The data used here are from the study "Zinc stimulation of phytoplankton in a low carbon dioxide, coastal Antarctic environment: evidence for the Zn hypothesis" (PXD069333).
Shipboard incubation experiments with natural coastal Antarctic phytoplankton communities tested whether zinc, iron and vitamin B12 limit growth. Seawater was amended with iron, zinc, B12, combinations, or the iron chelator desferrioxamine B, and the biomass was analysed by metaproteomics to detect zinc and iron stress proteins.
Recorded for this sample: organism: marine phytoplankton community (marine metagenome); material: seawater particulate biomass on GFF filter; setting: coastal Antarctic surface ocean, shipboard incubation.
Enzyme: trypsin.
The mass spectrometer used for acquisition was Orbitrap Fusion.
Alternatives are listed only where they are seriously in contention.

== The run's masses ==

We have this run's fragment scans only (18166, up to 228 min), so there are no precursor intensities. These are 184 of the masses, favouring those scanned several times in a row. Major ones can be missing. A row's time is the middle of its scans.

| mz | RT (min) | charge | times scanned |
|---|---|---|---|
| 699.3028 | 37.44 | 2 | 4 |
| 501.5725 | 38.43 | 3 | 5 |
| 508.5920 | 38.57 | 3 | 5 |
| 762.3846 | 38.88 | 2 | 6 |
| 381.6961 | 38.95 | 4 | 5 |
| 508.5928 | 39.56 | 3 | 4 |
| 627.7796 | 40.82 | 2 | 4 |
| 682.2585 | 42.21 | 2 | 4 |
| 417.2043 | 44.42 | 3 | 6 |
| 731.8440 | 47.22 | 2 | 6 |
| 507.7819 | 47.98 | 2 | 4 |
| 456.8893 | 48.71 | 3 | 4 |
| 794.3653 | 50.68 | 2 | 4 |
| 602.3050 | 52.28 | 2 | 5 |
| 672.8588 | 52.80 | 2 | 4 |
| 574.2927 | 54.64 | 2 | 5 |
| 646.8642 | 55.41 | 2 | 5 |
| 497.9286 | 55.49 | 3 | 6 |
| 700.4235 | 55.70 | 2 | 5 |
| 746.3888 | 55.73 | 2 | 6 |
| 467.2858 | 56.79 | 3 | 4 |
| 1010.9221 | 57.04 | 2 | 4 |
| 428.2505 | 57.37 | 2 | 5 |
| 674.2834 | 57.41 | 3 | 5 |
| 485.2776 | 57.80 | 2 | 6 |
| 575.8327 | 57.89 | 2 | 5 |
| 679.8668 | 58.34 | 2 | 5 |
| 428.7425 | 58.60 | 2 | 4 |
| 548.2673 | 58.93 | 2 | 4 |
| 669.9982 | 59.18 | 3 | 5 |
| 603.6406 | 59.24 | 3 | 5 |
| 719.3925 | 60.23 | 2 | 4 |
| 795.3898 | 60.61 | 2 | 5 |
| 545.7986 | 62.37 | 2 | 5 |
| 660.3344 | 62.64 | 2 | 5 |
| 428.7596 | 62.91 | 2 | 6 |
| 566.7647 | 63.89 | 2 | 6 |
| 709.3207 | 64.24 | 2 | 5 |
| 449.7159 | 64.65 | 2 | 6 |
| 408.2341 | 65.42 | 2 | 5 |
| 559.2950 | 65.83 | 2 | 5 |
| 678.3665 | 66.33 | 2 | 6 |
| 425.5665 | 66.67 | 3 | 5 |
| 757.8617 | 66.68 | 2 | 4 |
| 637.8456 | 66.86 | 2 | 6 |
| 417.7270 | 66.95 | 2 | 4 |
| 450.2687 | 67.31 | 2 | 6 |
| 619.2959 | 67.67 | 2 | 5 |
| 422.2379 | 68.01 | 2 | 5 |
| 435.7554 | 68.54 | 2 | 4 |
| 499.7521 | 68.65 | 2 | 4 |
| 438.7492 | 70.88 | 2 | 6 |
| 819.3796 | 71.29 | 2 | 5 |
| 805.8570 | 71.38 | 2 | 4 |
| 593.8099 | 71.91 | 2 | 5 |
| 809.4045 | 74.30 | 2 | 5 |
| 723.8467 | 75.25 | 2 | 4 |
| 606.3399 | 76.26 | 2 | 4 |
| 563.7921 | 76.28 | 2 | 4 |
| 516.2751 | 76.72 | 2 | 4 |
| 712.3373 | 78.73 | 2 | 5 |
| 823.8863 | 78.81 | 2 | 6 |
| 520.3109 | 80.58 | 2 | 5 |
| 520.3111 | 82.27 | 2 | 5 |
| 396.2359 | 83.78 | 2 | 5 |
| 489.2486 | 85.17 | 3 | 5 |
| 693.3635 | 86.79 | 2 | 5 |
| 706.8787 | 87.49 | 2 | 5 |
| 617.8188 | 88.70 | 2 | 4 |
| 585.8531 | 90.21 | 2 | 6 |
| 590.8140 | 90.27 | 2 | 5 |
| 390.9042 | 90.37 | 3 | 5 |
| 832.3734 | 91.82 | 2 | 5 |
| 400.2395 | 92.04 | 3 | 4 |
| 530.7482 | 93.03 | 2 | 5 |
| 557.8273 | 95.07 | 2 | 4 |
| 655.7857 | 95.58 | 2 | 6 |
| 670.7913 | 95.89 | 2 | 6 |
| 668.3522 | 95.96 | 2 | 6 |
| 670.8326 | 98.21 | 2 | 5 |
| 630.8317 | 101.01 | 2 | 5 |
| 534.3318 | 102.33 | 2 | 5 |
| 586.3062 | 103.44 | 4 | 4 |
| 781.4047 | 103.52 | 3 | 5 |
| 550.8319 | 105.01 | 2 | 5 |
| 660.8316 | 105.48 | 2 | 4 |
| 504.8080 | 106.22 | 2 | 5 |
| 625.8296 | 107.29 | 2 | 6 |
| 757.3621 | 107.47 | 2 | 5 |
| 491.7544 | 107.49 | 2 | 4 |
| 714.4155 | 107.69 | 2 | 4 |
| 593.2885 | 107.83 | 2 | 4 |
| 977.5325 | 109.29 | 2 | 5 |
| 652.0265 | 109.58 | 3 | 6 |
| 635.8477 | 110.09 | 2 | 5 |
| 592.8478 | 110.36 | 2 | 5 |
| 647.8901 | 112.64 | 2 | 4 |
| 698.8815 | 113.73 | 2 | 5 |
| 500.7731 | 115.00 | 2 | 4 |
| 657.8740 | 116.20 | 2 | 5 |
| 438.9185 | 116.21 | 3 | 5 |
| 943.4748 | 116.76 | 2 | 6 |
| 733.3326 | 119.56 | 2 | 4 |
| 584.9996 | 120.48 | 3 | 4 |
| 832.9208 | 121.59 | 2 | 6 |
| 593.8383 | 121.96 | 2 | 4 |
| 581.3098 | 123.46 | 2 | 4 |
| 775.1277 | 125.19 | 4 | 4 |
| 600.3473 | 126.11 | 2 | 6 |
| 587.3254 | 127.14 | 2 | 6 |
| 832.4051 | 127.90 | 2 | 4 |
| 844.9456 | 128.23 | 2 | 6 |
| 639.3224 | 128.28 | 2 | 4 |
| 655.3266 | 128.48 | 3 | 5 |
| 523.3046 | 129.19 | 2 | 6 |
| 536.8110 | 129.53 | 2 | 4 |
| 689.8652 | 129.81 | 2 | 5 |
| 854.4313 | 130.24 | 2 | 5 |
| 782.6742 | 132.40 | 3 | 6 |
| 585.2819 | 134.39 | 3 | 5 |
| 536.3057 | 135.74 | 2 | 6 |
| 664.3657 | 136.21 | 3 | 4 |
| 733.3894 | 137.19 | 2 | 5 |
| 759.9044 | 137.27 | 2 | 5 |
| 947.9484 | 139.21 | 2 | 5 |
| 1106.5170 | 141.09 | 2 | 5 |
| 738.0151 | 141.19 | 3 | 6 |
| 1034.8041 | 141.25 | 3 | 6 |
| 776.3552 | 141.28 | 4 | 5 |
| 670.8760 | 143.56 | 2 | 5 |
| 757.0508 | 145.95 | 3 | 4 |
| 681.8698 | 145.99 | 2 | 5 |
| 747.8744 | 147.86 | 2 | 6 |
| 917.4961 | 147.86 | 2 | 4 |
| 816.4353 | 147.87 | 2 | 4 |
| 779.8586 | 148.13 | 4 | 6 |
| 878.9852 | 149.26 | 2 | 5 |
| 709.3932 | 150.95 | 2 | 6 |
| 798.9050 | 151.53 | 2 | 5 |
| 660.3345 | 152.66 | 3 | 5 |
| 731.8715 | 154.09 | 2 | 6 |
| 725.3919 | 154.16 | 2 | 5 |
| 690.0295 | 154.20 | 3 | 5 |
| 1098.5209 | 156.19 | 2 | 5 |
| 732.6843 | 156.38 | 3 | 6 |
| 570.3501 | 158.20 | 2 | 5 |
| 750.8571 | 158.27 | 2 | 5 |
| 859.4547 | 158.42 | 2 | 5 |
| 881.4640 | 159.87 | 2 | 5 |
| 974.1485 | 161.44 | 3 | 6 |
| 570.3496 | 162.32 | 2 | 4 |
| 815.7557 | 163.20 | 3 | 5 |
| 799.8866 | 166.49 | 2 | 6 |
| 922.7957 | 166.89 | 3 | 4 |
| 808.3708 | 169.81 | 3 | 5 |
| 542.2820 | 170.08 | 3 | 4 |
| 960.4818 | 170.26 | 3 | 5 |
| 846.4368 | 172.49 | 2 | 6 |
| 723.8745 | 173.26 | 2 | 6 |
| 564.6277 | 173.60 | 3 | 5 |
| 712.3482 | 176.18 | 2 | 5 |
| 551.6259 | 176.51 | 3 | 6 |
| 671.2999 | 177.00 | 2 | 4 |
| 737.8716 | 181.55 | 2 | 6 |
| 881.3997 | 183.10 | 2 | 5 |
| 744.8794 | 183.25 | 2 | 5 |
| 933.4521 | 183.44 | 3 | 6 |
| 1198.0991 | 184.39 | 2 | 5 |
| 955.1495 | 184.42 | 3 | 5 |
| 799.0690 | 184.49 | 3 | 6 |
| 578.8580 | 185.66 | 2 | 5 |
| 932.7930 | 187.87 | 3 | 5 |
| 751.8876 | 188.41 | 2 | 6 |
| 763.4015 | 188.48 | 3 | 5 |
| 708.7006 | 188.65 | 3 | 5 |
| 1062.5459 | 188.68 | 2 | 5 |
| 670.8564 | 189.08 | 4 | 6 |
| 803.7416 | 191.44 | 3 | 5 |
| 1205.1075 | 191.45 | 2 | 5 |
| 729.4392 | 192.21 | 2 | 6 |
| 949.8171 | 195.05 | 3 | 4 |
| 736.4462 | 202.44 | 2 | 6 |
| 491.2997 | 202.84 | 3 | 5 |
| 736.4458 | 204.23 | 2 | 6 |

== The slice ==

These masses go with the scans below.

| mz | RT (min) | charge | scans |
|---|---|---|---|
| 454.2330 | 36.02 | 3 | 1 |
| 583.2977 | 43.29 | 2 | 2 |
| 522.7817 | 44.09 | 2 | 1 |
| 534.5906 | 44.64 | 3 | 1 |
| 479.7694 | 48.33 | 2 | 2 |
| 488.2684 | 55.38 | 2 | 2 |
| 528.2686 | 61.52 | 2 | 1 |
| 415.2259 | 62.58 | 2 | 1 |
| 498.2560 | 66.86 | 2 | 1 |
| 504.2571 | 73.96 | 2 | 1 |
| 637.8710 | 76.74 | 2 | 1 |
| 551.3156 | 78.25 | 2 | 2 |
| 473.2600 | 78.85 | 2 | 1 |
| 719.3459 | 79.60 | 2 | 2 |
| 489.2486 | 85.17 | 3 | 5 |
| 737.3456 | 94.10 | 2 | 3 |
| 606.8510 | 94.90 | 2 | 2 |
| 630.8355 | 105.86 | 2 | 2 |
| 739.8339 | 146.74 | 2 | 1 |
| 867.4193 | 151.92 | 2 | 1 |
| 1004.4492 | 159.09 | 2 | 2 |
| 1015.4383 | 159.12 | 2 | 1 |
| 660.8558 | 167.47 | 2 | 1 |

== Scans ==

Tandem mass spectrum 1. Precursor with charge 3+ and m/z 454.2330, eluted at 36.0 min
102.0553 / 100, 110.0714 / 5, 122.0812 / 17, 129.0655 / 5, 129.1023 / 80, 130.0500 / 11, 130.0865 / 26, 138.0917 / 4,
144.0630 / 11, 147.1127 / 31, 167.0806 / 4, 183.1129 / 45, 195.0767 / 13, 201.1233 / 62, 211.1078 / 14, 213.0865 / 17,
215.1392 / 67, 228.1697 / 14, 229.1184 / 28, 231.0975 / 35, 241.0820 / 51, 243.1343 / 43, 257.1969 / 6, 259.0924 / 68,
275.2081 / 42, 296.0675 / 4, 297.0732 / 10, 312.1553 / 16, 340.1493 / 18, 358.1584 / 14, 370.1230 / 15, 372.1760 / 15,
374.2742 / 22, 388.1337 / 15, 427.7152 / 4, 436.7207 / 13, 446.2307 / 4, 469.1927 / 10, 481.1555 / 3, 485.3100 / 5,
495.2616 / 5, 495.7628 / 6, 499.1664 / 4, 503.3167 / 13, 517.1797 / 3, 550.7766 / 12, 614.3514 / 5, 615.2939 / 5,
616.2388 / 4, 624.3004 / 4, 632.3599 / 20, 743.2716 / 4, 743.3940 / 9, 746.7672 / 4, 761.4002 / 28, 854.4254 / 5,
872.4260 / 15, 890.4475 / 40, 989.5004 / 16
Peak identities:
m/z 102.0553: imm(E)
m/z 129.1023: y1-H2O
m/z 130.0865: y1-NH3
m/z 147.1127: y1
m/z 215.1392: a2
m/z 243.1343: b2
m/z 257.1969: y2-H2O
m/z 275.2081: y2
m/z 340.1493: int. EEV-H2O
m/z 358.1584: int. EEV
m/z 370.1230: int. EEE-H2O
m/z 372.1760: b3
m/z 374.2742: y3
m/z 388.1337: int. EEE
m/z 436.7207: y7-H2O 2+
m/z 485.3100: y4-H2O
m/z 495.2616: y8 2+
m/z 503.3167: y4
m/z 517.1797: int. EEEE
m/z 550.7766: y9-H2O 2+
m/z 614.3514: y5-H2O
m/z 615.2939: y10-H2O 2+
m/z 624.3004: y10 2+
m/z 632.3599: y5
m/z 743.3940: y6-H2O
m/z 761.4002: y6
m/z 872.4260: y7-H2O
m/z 890.4475: y7
m/z 989.5004: y8
Call: IEEVEEEEVKK
Confidence: 0.99

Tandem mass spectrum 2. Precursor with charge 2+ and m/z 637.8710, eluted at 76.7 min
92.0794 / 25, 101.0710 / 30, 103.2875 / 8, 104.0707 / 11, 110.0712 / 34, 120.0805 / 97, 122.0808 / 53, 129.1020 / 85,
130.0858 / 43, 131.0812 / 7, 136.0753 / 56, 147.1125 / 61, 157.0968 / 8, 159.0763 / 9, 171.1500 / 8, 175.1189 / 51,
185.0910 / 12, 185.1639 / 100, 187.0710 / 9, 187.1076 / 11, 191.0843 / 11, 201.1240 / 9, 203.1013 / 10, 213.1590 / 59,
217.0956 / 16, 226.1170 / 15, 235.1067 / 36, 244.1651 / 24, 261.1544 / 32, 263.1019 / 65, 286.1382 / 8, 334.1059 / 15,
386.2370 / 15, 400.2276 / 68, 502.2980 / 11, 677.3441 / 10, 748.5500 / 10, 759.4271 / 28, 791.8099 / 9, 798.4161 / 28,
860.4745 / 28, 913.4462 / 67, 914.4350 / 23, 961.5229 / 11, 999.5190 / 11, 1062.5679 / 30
Peak identities:
m/z 129.1020: y1-H2O
m/z 130.0858: y1-NH3
m/z 147.1125: y1
m/z 185.1639: a2
m/z 213.1590: b2
m/z 261.1544: y2
m/z 502.2980: y5
m/z 759.4271: y8
m/z 860.4745: y9
m/z 961.5229: y10
m/z 1062.5679: y11
Call: LVTTTGSIAGINK
Confidence: 0.99

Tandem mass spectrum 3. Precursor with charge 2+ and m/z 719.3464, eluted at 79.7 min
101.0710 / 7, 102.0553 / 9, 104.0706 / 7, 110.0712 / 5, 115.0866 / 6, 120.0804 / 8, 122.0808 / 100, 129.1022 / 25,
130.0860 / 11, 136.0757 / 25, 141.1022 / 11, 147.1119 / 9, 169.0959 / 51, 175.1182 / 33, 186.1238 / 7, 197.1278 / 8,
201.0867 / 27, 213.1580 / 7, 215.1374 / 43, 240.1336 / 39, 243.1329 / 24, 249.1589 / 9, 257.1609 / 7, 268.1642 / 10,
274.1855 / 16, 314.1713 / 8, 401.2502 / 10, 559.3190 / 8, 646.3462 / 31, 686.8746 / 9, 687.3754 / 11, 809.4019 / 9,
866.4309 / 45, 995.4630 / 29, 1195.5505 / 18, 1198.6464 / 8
Peak identities: none
Call: unidentified

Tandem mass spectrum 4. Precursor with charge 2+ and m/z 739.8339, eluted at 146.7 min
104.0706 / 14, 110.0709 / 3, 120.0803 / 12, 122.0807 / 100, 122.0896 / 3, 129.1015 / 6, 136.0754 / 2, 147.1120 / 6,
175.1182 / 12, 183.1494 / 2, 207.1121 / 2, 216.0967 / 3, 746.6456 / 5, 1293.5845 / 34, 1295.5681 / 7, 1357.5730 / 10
Peak identities: none
Call: not identified

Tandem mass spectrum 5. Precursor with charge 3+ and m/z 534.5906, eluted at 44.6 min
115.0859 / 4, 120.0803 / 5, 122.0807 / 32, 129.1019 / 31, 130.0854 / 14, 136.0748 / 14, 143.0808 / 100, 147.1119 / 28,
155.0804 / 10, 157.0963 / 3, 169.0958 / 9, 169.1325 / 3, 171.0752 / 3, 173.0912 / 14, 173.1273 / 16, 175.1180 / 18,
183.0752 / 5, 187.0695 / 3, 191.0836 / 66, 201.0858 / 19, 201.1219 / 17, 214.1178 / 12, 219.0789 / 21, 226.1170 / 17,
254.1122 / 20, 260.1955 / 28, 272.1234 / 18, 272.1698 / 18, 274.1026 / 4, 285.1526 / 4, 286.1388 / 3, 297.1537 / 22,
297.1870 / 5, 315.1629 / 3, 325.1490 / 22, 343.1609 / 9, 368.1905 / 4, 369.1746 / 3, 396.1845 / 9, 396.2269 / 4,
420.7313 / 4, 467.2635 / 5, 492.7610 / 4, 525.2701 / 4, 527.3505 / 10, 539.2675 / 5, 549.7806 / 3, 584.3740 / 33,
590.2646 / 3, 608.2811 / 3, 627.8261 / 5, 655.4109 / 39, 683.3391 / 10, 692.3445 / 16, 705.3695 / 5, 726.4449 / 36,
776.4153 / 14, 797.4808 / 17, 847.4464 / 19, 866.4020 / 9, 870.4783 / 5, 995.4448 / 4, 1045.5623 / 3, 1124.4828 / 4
Peak identities:
m/z 129.1019: y1-H2O
m/z 130.0854: y1-NH3
m/z 147.1119: y1
m/z 191.0836: a2
m/z 214.1178: int. AAA
m/z 219.0789: b2
m/z 260.1955: y2
m/z 274.1026: int. SGE
m/z 286.1388: int. EGV
m/z 315.1629: int. AAAT
m/z 492.7610: y10 2+
m/z 549.7806: y11 2+
m/z 627.8261: y13 2+
m/z 683.3391: y14-H2O 2+
m/z 692.3445: y14 2+
m/z 705.3695: y7
m/z 776.4153: y8
m/z 847.4464: y9
Call: SMEGVNHAAATSGEIK
Confidence: 0.99

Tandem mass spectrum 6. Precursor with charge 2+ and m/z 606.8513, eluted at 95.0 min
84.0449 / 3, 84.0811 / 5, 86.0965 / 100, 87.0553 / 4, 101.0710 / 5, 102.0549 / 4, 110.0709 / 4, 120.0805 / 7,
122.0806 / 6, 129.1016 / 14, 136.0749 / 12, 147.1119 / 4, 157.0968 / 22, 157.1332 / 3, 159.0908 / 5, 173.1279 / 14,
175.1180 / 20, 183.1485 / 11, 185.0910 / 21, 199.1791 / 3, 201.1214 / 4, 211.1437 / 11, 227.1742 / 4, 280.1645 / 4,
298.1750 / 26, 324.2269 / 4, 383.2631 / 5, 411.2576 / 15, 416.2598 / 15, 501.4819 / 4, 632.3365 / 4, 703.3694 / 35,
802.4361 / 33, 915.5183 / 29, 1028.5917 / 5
Peak identities:
m/z 86.0965: imm(L/I)
m/z 157.0968: a2
m/z 175.1180: y1
m/z 185.0910: b2
m/z 199.1791: int. IL-CO
m/z 227.1742: int. IL
m/z 280.1645: b3-H2O
m/z 298.1750: b3
m/z 383.2631: a4
m/z 411.2576: b4
m/z 416.2598: y4
m/z 632.3365: y6
m/z 703.3694: y7
m/z 802.4361: y8
m/z 915.5183: y9
Call: AP(ox)ILVATDVAAR
Confidence: 0.65
Other possibilities: TPVLVATDVAAR (0.05)

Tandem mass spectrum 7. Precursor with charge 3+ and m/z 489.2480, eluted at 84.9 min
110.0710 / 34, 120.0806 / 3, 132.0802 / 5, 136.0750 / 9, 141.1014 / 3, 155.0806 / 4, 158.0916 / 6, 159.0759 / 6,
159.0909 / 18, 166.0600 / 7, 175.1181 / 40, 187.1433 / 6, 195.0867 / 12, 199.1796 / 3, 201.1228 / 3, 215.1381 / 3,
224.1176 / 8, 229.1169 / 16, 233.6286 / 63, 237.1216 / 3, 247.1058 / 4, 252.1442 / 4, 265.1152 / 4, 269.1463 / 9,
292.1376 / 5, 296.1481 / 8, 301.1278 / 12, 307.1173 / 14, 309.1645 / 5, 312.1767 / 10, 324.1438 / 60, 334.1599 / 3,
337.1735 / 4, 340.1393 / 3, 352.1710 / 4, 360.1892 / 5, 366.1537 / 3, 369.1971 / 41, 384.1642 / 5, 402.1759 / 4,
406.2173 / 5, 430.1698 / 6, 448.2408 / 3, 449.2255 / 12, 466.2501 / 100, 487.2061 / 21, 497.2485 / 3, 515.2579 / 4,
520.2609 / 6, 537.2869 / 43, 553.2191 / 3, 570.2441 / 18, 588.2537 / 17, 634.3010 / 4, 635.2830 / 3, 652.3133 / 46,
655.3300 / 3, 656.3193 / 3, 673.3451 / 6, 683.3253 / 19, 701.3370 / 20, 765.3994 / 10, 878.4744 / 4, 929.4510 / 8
Peak identities:
m/z 110.0710: imm(H)
m/z 136.0750: imm(Y)
m/z 155.0806: int. PG
m/z 158.0916: y1-NH3
m/z 159.0909: imm(W)
m/z 175.1181: y1
m/z 187.1433: int. TI-CO
m/z 195.0867: int. GH
m/z 201.1228: int. ID-CO
m/z 215.1381: int. TI
m/z 229.1169: int. ID
m/z 233.6286: y4 2+
m/z 237.1216: int. YT-CO
m/z 247.1058: int. YT-H2O
m/z 265.1152: int. YT
m/z 269.1463: y5 2+
m/z 292.1376: int. PGH
m/z 296.1481: a2
m/z 301.1278: int. HY
m/z 312.1767: y2
m/z 324.1438: b2
m/z 352.1710: y3-NH3
m/z 369.1971: y3
m/z 384.1642: int. HYT-H2O
m/z 402.1759: int. HYT
m/z 448.2408: y4-H2O
m/z 449.2255: y4-NH3
m/z 466.2501: y4
m/z 487.2061: b3
m/z 515.2579: int. HYTI
m/z 520.2609: y5-NH3
m/z 537.2869: y5
m/z 570.2441: b4-H2O
m/z 588.2537: b4
m/z 634.3010: y6-H2O
m/z 635.2830: y6-NH3
m/z 652.3133: y6
m/z 673.3451: a5
m/z 683.3253: b5-H2O
m/z 701.3370: b5
m/z 765.3994: y7
m/z 878.4744: y8
m/z 929.4510: b7
Call: WHYTIIDAPGHR
Confidence: 0.98

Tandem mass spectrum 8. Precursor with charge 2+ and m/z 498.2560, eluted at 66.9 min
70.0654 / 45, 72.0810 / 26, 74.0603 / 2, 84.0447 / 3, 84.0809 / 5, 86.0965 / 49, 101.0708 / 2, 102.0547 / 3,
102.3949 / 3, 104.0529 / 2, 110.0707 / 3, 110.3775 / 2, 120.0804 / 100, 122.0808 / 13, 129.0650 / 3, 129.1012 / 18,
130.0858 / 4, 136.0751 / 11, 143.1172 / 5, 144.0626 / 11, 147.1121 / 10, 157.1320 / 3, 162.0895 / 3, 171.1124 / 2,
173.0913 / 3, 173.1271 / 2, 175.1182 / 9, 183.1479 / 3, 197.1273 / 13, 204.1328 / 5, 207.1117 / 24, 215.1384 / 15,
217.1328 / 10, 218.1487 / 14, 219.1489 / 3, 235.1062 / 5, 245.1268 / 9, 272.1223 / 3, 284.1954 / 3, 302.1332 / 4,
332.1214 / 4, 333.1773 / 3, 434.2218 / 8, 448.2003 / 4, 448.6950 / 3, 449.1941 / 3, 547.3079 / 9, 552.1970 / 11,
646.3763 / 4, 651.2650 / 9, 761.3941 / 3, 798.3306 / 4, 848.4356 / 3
Peak identities:
m/z 72.0810: imm(V)
m/z 74.0603: imm(T)
m/z 84.0809: imm(K-NH3)
m/z 86.0965: imm(L/I)
m/z 120.0804: imm(F)
m/z 129.1012: y1-H2O
m/z 130.0858: y1-NH3
m/z 147.1121: y1
m/z 197.1273: int. IT-H2O
m/z 207.1117: a2
m/z 215.1384: int. IT
m/z 218.1487: y2
m/z 235.1062: b2
m/z 302.1332: int. SDV
m/z 332.1214: b3-H2O
m/z 333.1773: y3
m/z 434.2218: y4
m/z 449.1941: b4
m/z 547.3079: y5
m/z 646.3763: y6
m/z 761.3941: y7
m/z 848.4356: y8
Call: FSDVITDAK
Confidence: 0.99

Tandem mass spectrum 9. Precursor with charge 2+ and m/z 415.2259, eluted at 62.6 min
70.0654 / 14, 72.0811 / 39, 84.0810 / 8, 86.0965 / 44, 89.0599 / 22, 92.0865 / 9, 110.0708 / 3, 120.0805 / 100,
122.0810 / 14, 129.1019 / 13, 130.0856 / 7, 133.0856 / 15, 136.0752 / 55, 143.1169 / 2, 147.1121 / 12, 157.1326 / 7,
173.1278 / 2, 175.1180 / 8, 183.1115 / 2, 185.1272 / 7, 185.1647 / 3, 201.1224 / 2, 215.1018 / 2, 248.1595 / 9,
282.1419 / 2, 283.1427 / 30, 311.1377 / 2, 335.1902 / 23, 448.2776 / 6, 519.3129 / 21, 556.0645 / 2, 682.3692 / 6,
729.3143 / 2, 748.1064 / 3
Peak identities:
m/z 84.0810: imm(K-NH3)
m/z 86.0965: imm(L/I)
m/z 120.0805: imm(F)
m/z 129.1019: y1-H2O
m/z 130.0856: y1-NH3
m/z 136.0752: imm(Y)
m/z 147.1121: y1
m/z 157.1326: int. AI-CO
m/z 173.1278: int. IS-CO
m/z 183.1115: int. IS-H2O
m/z 185.1272: int. AI
m/z 201.1224: int. IS
m/z 248.1595: y2
m/z 283.1427: a2
m/z 311.1377: b2
m/z 335.1902: y3
m/z 448.2776: y4
m/z 519.3129: y5
m/z 682.3692: y6
Call: FYAISTK
Confidence: 0.99

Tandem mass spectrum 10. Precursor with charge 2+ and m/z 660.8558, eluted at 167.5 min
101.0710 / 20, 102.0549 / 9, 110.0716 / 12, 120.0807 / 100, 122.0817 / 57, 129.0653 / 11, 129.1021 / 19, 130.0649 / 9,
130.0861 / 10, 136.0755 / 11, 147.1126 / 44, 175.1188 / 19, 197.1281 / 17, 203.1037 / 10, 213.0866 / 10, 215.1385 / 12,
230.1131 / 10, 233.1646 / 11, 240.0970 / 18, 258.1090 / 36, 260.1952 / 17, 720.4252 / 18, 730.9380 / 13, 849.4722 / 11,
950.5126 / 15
Peak identities:
m/z 101.0710: a1
m/z 102.0549: imm(E)
m/z 120.0807: imm(F)
m/z 129.1021: y1-H2O
m/z 130.0861: y1-NH3
m/z 147.1126: y1
m/z 197.1281: int. LT-H2O
m/z 215.1385: int. LT
m/z 230.1131: a2
m/z 240.0970: b2-H2O
m/z 258.1090: b2
m/z 260.1952: y2
m/z 720.4252: y6
m/z 849.4722: y7
m/z 950.5126: y8
Call: QELTEVVDFLK
Confidence: 0.99

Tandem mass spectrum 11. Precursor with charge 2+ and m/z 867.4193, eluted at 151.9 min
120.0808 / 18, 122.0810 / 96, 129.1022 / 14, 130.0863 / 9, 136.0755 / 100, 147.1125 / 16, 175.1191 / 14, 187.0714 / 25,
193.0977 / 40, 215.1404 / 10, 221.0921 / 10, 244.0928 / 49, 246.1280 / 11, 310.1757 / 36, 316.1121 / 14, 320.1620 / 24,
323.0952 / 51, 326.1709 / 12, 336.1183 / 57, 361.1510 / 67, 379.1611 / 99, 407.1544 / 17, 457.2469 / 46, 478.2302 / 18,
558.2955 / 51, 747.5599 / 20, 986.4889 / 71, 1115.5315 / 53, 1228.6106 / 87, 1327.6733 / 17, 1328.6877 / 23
Peak identities:
m/z 120.0808: imm(F)
m/z 129.1022: y1-H2O
m/z 130.0863: y1-NH3
m/z 136.0755: imm(Y)
m/z 147.1125: y1
m/z 187.0714: b2
m/z 193.0977: int. GY-CO
m/z 221.0921: int. GY
m/z 244.0928: b3
m/z 310.1757: y2
m/z 320.1620: int. GYV
m/z 336.1183: int. DGY
m/z 379.1611: a4
m/z 407.1544: b4
m/z 457.2469: y3
m/z 986.4889: y8
m/z 1115.5315: y9
m/z 1228.6106: y10
m/z 1327.6733: y11
m/z 1328.6877: y11 isotope
Call: ADGYVLEGE(me)ELSFYK
Confidence: 0.30
Other possibilities: ADGYVLEGEE(me)LSFYK (0.30)

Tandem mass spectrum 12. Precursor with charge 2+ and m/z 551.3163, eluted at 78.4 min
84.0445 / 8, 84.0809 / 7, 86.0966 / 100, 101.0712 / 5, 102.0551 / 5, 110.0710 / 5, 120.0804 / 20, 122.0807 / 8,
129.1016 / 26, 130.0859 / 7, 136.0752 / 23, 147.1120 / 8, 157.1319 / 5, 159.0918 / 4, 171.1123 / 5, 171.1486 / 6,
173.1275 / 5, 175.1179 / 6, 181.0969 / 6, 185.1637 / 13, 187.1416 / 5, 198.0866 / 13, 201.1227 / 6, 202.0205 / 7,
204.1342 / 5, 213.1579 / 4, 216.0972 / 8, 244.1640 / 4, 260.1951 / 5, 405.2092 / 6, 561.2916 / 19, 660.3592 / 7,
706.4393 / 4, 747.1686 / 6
Peak identities:
m/z 84.0809: imm(K-NH3)
m/z 86.0966: imm(L/I)
m/z 129.1016: y1-H2O
m/z 130.0859: y1-NH3
m/z 147.1120: y1
m/z 185.1637: int. LV-CO
m/z 198.0866: b3-H2O
m/z 204.1342: y2
m/z 213.1579: int. LV
m/z 216.0972: b3
m/z 405.2092: y5
m/z 561.2916: y7
m/z 660.3592: y8
Call: GSALLVGVGGSGK
Confidence: 0.95

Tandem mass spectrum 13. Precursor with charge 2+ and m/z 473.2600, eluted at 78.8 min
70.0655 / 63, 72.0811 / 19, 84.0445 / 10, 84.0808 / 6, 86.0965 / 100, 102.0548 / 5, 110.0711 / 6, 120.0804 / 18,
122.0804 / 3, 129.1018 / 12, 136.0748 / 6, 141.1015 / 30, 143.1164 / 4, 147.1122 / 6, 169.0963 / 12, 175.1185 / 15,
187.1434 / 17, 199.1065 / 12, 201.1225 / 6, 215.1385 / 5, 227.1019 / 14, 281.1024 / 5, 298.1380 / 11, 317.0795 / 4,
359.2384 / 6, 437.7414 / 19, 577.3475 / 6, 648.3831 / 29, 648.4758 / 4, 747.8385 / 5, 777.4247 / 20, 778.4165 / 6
Peak identities:
m/z 70.0655: imm(P)
m/z 84.0445: imm(E-H2O)
m/z 86.0965: imm(L/I)
m/z 102.0548: imm(E)
m/z 120.0804: imm(F)
m/z 141.1015: a2
m/z 169.0963: b2
m/z 175.1185: y1
m/z 199.1065: int. PE-CO
m/z 227.1019: int. PE
m/z 298.1380: b3
m/z 359.2384: y3
m/z 437.7414: y8 2+
m/z 577.3475: y5
m/z 648.3831: y6
m/z 777.4247: y7
Call: APEAAFLAR
Confidence: 0.90

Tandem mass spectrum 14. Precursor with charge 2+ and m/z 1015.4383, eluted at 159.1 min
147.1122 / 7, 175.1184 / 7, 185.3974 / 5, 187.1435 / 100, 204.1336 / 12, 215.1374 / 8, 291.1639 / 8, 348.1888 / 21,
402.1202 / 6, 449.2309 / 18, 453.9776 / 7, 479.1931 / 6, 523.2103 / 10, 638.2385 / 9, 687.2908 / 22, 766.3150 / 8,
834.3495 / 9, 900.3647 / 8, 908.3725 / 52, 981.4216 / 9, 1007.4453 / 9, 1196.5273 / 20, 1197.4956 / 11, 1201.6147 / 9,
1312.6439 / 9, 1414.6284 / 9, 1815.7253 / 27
Peak identities:
m/z 147.1122: y1
m/z 187.1435: a2
m/z 204.1336: y2
m/z 215.1374: b2
m/z 291.1639: y3
m/z 348.1888: y4
m/z 449.2309: y5
m/z 687.2908: b8
m/z 834.3495: b9
m/z 908.3725: y18 2+
m/z 981.4216: y9
m/z 1196.5273: b12
m/z 1414.6284: y13
m/z 1815.7253: y18
Call: TIGGGDDAFNTFFSETGSGK plus a sodium ion in place of a proton (+21.982 Da), site not determined
Confidence: 0.90

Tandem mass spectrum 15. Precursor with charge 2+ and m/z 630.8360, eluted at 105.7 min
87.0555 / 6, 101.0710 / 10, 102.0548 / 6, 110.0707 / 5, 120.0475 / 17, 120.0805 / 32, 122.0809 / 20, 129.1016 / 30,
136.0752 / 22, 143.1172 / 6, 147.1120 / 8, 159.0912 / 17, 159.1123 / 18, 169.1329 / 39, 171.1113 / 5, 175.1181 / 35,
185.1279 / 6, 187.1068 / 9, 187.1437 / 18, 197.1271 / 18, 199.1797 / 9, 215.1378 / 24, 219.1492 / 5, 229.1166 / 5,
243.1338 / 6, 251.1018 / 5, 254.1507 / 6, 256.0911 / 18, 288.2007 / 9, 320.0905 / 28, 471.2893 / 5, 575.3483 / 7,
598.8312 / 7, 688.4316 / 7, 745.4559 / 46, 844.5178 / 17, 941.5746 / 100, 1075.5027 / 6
Peak identities:
m/z 175.1181: y1
m/z 254.1507: int. PVG
m/z 256.0911: b3-CH4SO
m/z 288.2007: y2
m/z 320.0905: b3
m/z 471.2893: y9 2+
m/z 575.3483: y5
m/z 598.8312: precursor-CH4SO 2+
m/z 688.4316: y6
m/z 745.4559: y7
m/z 844.5178: y8
m/z 941.5746: y9
Call: DGM(ox)PVGLSVTLR
Confidence: 0.99

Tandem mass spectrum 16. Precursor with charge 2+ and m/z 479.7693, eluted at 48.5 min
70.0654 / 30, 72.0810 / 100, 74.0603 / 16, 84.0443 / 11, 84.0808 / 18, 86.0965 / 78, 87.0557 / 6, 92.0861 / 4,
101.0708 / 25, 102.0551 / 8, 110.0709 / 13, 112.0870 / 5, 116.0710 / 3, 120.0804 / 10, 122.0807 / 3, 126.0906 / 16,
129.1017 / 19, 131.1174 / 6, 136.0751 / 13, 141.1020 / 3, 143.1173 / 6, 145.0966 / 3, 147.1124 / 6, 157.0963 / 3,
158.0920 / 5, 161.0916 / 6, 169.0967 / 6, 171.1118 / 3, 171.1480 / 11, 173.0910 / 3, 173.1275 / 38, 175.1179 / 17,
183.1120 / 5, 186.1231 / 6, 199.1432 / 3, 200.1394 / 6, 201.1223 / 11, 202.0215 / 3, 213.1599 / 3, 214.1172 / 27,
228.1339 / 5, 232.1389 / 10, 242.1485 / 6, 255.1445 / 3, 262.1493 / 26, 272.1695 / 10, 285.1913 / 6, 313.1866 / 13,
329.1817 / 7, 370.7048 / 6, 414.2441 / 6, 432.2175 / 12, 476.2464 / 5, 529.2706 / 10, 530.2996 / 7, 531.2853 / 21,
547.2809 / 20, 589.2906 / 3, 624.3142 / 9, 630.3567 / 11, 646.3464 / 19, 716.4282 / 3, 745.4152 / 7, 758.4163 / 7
Peak identities:
m/z 72.0810: imm(V)
m/z 87.0557: a2
m/z 112.0870: imm(R-NH3)
m/z 158.0920: y1-NH3
m/z 175.1179: y1
m/z 186.1231: a3
m/z 214.1172: b3
m/z 262.1493: y2
m/z 285.1913: a4
m/z 313.1866: b4
m/z 476.2464: y4
m/z 529.2706: y5-H2O
m/z 547.2809: y5
m/z 646.3464: y6
m/z 745.4152: y7
Call: GGVVVAVDSR
Confidence: 0.99

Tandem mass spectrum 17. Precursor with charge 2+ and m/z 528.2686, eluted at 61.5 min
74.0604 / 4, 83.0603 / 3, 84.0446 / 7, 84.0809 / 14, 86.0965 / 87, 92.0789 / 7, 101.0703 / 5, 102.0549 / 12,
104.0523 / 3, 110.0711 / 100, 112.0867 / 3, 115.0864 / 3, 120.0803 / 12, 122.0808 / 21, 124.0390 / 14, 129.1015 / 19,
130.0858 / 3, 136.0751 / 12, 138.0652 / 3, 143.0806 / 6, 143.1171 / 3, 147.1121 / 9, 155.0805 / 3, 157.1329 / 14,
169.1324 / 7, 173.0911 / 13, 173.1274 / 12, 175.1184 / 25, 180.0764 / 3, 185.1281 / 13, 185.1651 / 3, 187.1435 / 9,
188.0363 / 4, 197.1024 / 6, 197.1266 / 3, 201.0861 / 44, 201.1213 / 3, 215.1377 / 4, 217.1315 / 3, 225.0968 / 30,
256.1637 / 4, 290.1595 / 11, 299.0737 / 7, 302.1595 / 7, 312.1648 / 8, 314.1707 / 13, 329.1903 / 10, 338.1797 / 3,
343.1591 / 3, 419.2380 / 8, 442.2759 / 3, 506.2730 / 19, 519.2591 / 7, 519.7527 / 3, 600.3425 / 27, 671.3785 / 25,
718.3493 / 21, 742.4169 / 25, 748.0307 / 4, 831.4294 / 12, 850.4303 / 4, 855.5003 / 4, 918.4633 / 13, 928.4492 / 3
Peak identities:
m/z 86.0965: imm(L/I)
m/z 104.0523: imm(M)
m/z 110.0711: imm(H)
m/z 112.0867: imm(R-NH3)
m/z 173.1274: int. SL-CO
m/z 175.1184: y1
m/z 197.1024: a2
m/z 201.1213: int. SL
m/z 225.0968: b2
m/z 338.1797: b3
m/z 419.2380: y3
m/z 506.2730: y4
m/z 519.2591: precursor-H2O 2+
m/z 519.7527: precursor-NH3 2+
m/z 718.3493: y6
m/z 831.4294: y7
m/z 918.4633: y8
Call: HSLPDSIMR
Confidence: 0.99

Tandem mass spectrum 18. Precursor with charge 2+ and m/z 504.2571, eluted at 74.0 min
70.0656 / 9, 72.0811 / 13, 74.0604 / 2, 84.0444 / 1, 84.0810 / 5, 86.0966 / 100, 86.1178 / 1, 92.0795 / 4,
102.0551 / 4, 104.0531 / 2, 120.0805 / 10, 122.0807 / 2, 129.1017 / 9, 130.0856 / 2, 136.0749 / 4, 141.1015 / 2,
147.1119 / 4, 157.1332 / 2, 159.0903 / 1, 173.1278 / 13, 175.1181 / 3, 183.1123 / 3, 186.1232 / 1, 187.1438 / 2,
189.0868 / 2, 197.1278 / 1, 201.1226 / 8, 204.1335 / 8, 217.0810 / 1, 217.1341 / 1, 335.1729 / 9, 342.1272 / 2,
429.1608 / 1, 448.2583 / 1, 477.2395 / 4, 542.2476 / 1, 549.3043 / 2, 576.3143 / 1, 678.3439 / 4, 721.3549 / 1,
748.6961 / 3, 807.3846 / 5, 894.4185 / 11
Peak identities:
m/z 74.0604: imm(T)
m/z 84.0444: imm(E-H2O)
m/z 84.0810: imm(K-NH3)
m/z 86.0966: imm(L/I)
m/z 102.0551: imm(E)
m/z 104.0531: imm(M)
m/z 129.1017: y1-H2O
m/z 130.0856: y1-NH3
m/z 147.1119: y1
m/z 173.1278: a2
m/z 183.1123: b2-H2O
m/z 186.1232: y2-H2O
m/z 189.0868: int. SE-CO
m/z 201.1226: b2
m/z 204.1335: y2
m/z 217.0810: int. SE
m/z 335.1729: y3
m/z 448.2583: y4
m/z 542.2476: b5-H2O
m/z 549.3043: y5
m/z 678.3439: y6
m/z 807.3846: y7
m/z 894.4185: y8
Call: ISEETLMGK
Confidence: 0.99

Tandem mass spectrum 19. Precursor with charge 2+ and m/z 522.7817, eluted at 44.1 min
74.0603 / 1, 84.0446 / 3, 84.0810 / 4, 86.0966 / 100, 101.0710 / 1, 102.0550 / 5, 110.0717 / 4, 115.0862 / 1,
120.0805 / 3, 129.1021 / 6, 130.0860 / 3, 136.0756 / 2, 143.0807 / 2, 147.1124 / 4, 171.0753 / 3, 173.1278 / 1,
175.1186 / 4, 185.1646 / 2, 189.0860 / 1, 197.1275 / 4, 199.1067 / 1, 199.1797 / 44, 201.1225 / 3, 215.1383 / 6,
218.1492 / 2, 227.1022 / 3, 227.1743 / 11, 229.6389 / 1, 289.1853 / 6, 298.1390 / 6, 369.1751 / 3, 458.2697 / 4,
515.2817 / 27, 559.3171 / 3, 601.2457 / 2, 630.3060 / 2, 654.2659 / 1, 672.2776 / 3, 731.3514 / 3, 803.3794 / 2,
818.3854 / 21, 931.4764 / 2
Peak identities:
m/z 74.0603: imm(T)
m/z 84.0446: imm(E-H2O)
m/z 84.0810: imm(K-NH3)
m/z 86.0966: imm(L/I)
m/z 102.0550: imm(E)
m/z 115.0862: int. AA-CO
m/z 129.1021: y1-H2O
m/z 130.0860: y1-NH3
m/z 143.0807: int. AA
m/z 147.1124: y1
m/z 171.0753: int. ST-H2O
m/z 189.0860: int. ST
m/z 199.1067: int. PE-CO
m/z 199.1797: a2
m/z 201.1225: y2-NH3
m/z 218.1492: y2
m/z 227.1022: int. PE
m/z 227.1743: b2
m/z 289.1853: y3
m/z 298.1390: int. PEA
m/z 369.1751: int. PEAA
m/z 515.2817: y5
m/z 630.3060: y6
m/z 731.3514: y7
m/z 818.3854: y8
m/z 931.4764: y9
Call: LLSTDPEAAK
Confidence: 0.99

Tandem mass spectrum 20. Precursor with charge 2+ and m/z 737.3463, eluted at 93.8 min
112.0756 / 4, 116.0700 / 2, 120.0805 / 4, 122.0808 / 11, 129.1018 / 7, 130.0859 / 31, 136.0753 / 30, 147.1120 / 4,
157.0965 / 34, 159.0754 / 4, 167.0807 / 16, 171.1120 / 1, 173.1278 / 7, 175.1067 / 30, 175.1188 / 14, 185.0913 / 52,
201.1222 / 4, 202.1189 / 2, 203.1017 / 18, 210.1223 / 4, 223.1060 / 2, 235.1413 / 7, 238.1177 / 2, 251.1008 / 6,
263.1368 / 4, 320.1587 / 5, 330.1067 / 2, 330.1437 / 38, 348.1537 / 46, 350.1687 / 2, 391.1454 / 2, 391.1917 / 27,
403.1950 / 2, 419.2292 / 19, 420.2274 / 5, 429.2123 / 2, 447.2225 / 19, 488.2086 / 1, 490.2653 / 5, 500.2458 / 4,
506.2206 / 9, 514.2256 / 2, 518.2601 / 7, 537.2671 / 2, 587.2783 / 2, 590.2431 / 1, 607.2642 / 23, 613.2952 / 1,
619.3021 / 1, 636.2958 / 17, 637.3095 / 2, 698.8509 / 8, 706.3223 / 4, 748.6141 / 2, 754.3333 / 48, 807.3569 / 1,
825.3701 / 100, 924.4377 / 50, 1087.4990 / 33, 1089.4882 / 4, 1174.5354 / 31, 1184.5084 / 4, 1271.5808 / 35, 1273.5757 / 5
Peak identities:
m/z 120.0805: imm(F)
m/z 136.0753: imm(Y)
m/z 171.1120: int. VA
m/z 175.1067: a2
m/z 175.1188: y1
m/z 185.0913: b2-H2O
m/z 203.1017: b2
m/z 223.1060: int. SY-CO
m/z 235.1413: int. YV-CO
m/z 251.1008: int. SY
m/z 263.1368: int. YV
m/z 320.1587: int. AFT
m/z 330.1437: int. PSY-H2O
m/z 348.1537: int. PSY
m/z 350.1687: int. SYV
m/z 391.1917: y3
m/z 419.2292: int. VAFT
m/z 447.2225: int. PSYV
m/z 488.2086: y4-H2O
m/z 506.2206: y4
m/z 518.2601: int. PSYVA
m/z 590.2431: y5-NH3
m/z 607.2642: y5
m/z 636.2958: y11 2+
m/z 754.3333: y6
m/z 807.3569: y7-H2O
m/z 825.3701: y7
m/z 924.4377: y8
m/z 1087.4990: y9
m/z 1174.5354: y10
m/z 1271.5808: y11
Call: TTPSYVAFTDSER
Confidence: 0.99

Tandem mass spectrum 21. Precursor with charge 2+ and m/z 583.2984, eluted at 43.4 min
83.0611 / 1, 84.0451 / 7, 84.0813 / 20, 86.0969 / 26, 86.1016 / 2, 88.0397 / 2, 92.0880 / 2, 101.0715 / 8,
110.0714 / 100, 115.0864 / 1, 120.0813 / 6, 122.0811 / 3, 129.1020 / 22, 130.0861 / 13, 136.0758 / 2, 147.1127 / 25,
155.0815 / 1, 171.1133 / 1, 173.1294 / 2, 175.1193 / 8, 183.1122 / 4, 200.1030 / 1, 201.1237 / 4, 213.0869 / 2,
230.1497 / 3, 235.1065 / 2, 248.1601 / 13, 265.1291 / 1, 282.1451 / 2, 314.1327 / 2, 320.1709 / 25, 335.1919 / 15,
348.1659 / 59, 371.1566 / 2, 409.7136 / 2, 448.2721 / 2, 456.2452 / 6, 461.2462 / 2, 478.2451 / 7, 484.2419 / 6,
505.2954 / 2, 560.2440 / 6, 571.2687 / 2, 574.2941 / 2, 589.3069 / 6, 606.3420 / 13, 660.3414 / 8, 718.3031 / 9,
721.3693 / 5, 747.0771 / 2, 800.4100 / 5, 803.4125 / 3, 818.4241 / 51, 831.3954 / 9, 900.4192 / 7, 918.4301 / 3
Peak identities:
m/z 84.0451: a1
m/z 84.0813: imm(K-NH3)
m/z 86.0969: imm(L/I)
m/z 88.0397: imm(D)
m/z 101.0715: imm(Q)
m/z 110.0714: imm(H)
m/z 129.1020: y1-H2O
m/z 130.0861: y1-NH3
m/z 147.1127: y1
m/z 171.1133: int. GI
m/z 173.1294: int. IS-CO
m/z 183.1122: a2
m/z 201.1237: int. IS
m/z 213.0869: int. PD
m/z 230.1497: y2-H2O
m/z 248.1601: y2
m/z 314.1327: int. PDT
m/z 320.1709: a3
m/z 335.1919: y3
m/z 348.1659: b3
m/z 371.1566: int. PDTG
m/z 409.7136: y8 2+
m/z 448.2721: y4
m/z 478.2451: y9 2+
m/z 484.2419: int. PDTGI
m/z 505.2954: y5
m/z 560.2440: b5
m/z 571.2687: int. PDTGIS
m/z 574.2941: precursor-H2O 2+
m/z 606.3420: y6
m/z 718.3031: b7
m/z 721.3693: y7
m/z 800.4100: y8-H2O
m/z 818.4241: y8
m/z 831.3954: b8
m/z 900.4192: b9-H2O
m/z 918.4301: b9
Call: (pyro)-QVHPDTGISTK
Confidence: 0.99

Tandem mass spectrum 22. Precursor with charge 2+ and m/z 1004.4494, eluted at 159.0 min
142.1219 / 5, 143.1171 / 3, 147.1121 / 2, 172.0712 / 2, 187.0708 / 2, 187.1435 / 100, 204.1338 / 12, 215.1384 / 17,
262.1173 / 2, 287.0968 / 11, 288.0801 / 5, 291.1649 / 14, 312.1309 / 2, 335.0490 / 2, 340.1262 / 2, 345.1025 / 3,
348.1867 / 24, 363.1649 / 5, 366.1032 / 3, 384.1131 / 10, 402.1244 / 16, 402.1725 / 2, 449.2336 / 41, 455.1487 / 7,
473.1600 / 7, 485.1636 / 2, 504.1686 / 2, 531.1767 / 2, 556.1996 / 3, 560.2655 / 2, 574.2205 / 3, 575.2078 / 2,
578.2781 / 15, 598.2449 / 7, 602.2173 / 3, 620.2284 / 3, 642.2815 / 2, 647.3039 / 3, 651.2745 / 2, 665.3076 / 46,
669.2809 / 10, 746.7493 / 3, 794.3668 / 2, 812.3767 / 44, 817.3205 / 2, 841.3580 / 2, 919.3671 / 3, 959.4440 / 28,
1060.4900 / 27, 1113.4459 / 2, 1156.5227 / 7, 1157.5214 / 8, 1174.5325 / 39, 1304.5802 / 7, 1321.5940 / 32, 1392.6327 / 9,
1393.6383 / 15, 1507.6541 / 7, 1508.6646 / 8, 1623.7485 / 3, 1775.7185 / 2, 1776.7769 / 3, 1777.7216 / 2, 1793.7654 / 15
Against scan 14, this peptide measures about 21.98 Da lighter. Recurring here: that scan's b2, y1, y2, y3, y4 and y5. Shifted by that mass: scan 14's y9 to 959.4440, y13 to 1392.6327, y18 to 1793.7654.
Peak identities:
m/z 147.1121: y1
m/z 172.0712: int. GGG
m/z 187.0708: int. DA
m/z 187.1435: a2
m/z 204.1338: y2
m/z 215.1384: b2
m/z 262.1173: int. FN
m/z 287.0968: int. GGGD
m/z 288.0801: int. GDD
m/z 291.1649: y3
m/z 345.1025: int. GGDD
m/z 348.1867: y4
m/z 363.1649: int. FNT
m/z 449.2336: y5
m/z 560.2655: y6-H2O
m/z 578.2781: y6
m/z 598.2449: b7-H2O
m/z 665.3076: y7
m/z 669.2809: b8-H2O
m/z 794.3668: y8-H2O
m/z 812.3767: y8
m/z 959.4440: y9
m/z 1060.4900: y10
m/z 1156.5227: y11-H2O
m/z 1157.5214: y11-H2O isotope
m/z 1174.5325: y11
m/z 1304.5802: y12-NH3
m/z 1321.5940: y12
m/z 1392.6327: y13
m/z 1507.6541: y14
m/z 1508.6646: y14 isotope
m/z 1793.7654: y18
Call: TIGGGDDAFNTFFSETGSGK
Confidence: 0.99

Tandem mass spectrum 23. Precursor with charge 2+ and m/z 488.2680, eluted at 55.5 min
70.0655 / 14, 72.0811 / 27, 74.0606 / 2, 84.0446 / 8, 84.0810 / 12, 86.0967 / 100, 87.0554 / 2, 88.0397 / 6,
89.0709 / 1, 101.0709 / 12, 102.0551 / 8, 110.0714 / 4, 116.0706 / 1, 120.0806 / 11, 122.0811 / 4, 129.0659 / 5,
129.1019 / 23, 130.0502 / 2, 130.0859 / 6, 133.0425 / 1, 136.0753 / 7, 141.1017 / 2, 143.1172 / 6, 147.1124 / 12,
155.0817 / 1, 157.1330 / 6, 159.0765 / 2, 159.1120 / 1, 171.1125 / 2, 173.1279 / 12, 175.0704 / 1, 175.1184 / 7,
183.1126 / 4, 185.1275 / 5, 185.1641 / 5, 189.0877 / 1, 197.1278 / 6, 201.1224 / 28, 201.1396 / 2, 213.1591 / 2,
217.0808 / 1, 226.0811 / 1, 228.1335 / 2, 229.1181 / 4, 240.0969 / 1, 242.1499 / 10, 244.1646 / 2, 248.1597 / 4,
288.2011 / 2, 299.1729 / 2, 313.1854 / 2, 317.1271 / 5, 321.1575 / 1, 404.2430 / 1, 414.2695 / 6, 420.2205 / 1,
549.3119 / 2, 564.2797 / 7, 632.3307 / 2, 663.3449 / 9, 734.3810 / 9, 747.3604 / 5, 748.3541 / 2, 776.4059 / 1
Peak identities:
m/z 72.0811: imm(V)
m/z 74.0606: imm(T)
m/z 84.0810: imm(K-NH3)
m/z 86.0967: imm(L/I)
m/z 101.0709: a2
m/z 129.0659: b2
m/z 129.1019: y1-H2O
m/z 130.0859: y1-NH3
m/z 133.0425: imm(C(cam))
m/z 143.1172: int. AV-CO
m/z 147.1124: y1
m/z 157.1330: int. AL-CO
m/z 171.1125: int. AV
m/z 173.1279: int. VT-CO
m/z 183.1126: int. VT-H2O
m/z 185.1275: int. AL
m/z 201.1224: int. VT
m/z 242.1499: b3
m/z 248.1597: y2
m/z 313.1854: b4
m/z 317.1271: int. VC(cam)G
m/z 404.2430: y4
m/z 564.2797: y5
m/z 663.3449: y6
m/z 734.3810: y7
Call: GALAVC(cam)GVTK
Confidence: 0.95

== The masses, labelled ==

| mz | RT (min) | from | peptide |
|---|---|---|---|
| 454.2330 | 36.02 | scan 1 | IEEVEEEEVKK |
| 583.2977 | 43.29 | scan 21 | (pyro)-QVHPDTGISTK |
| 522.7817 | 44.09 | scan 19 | LLSTDPEAAK |
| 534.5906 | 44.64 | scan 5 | SMEGVNHAAATSGEIK |
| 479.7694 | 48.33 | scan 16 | GGVVVAVDSR |
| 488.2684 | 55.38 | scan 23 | GALAVC(cam)GVTK |
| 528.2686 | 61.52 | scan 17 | HSLPDSIMR |
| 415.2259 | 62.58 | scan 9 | FYAISTK |
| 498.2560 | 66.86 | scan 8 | FSDVITDAK |
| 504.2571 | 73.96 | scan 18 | ISEETLMGK |
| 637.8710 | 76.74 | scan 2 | LVTTTGSIAGINK |
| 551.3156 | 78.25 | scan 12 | GSALLVGVGGSGK |
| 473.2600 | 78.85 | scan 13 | APEAAFLAR |
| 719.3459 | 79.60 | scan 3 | not assigned |
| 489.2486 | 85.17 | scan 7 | WHYTIIDAPGHR |
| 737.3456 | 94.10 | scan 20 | TTPSYVAFTDSER |
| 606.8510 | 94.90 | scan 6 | AP(ox)ILVATDVAAR (uncertain) |
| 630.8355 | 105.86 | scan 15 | DGM(ox)PVGLSVTLR |
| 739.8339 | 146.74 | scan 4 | not assigned |
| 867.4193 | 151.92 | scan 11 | ADGYVLEGE(me)ELSFYK (only a guess) |
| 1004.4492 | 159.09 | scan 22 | TIGGGDDAFNTFFSETGSGK |
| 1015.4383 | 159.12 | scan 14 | TIGGGDDAFNTFFSETGSGK with a sodium ion in place of a proton (+21.982 Da) (unlocalised) |
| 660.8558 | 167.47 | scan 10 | QELTEVVDFLK |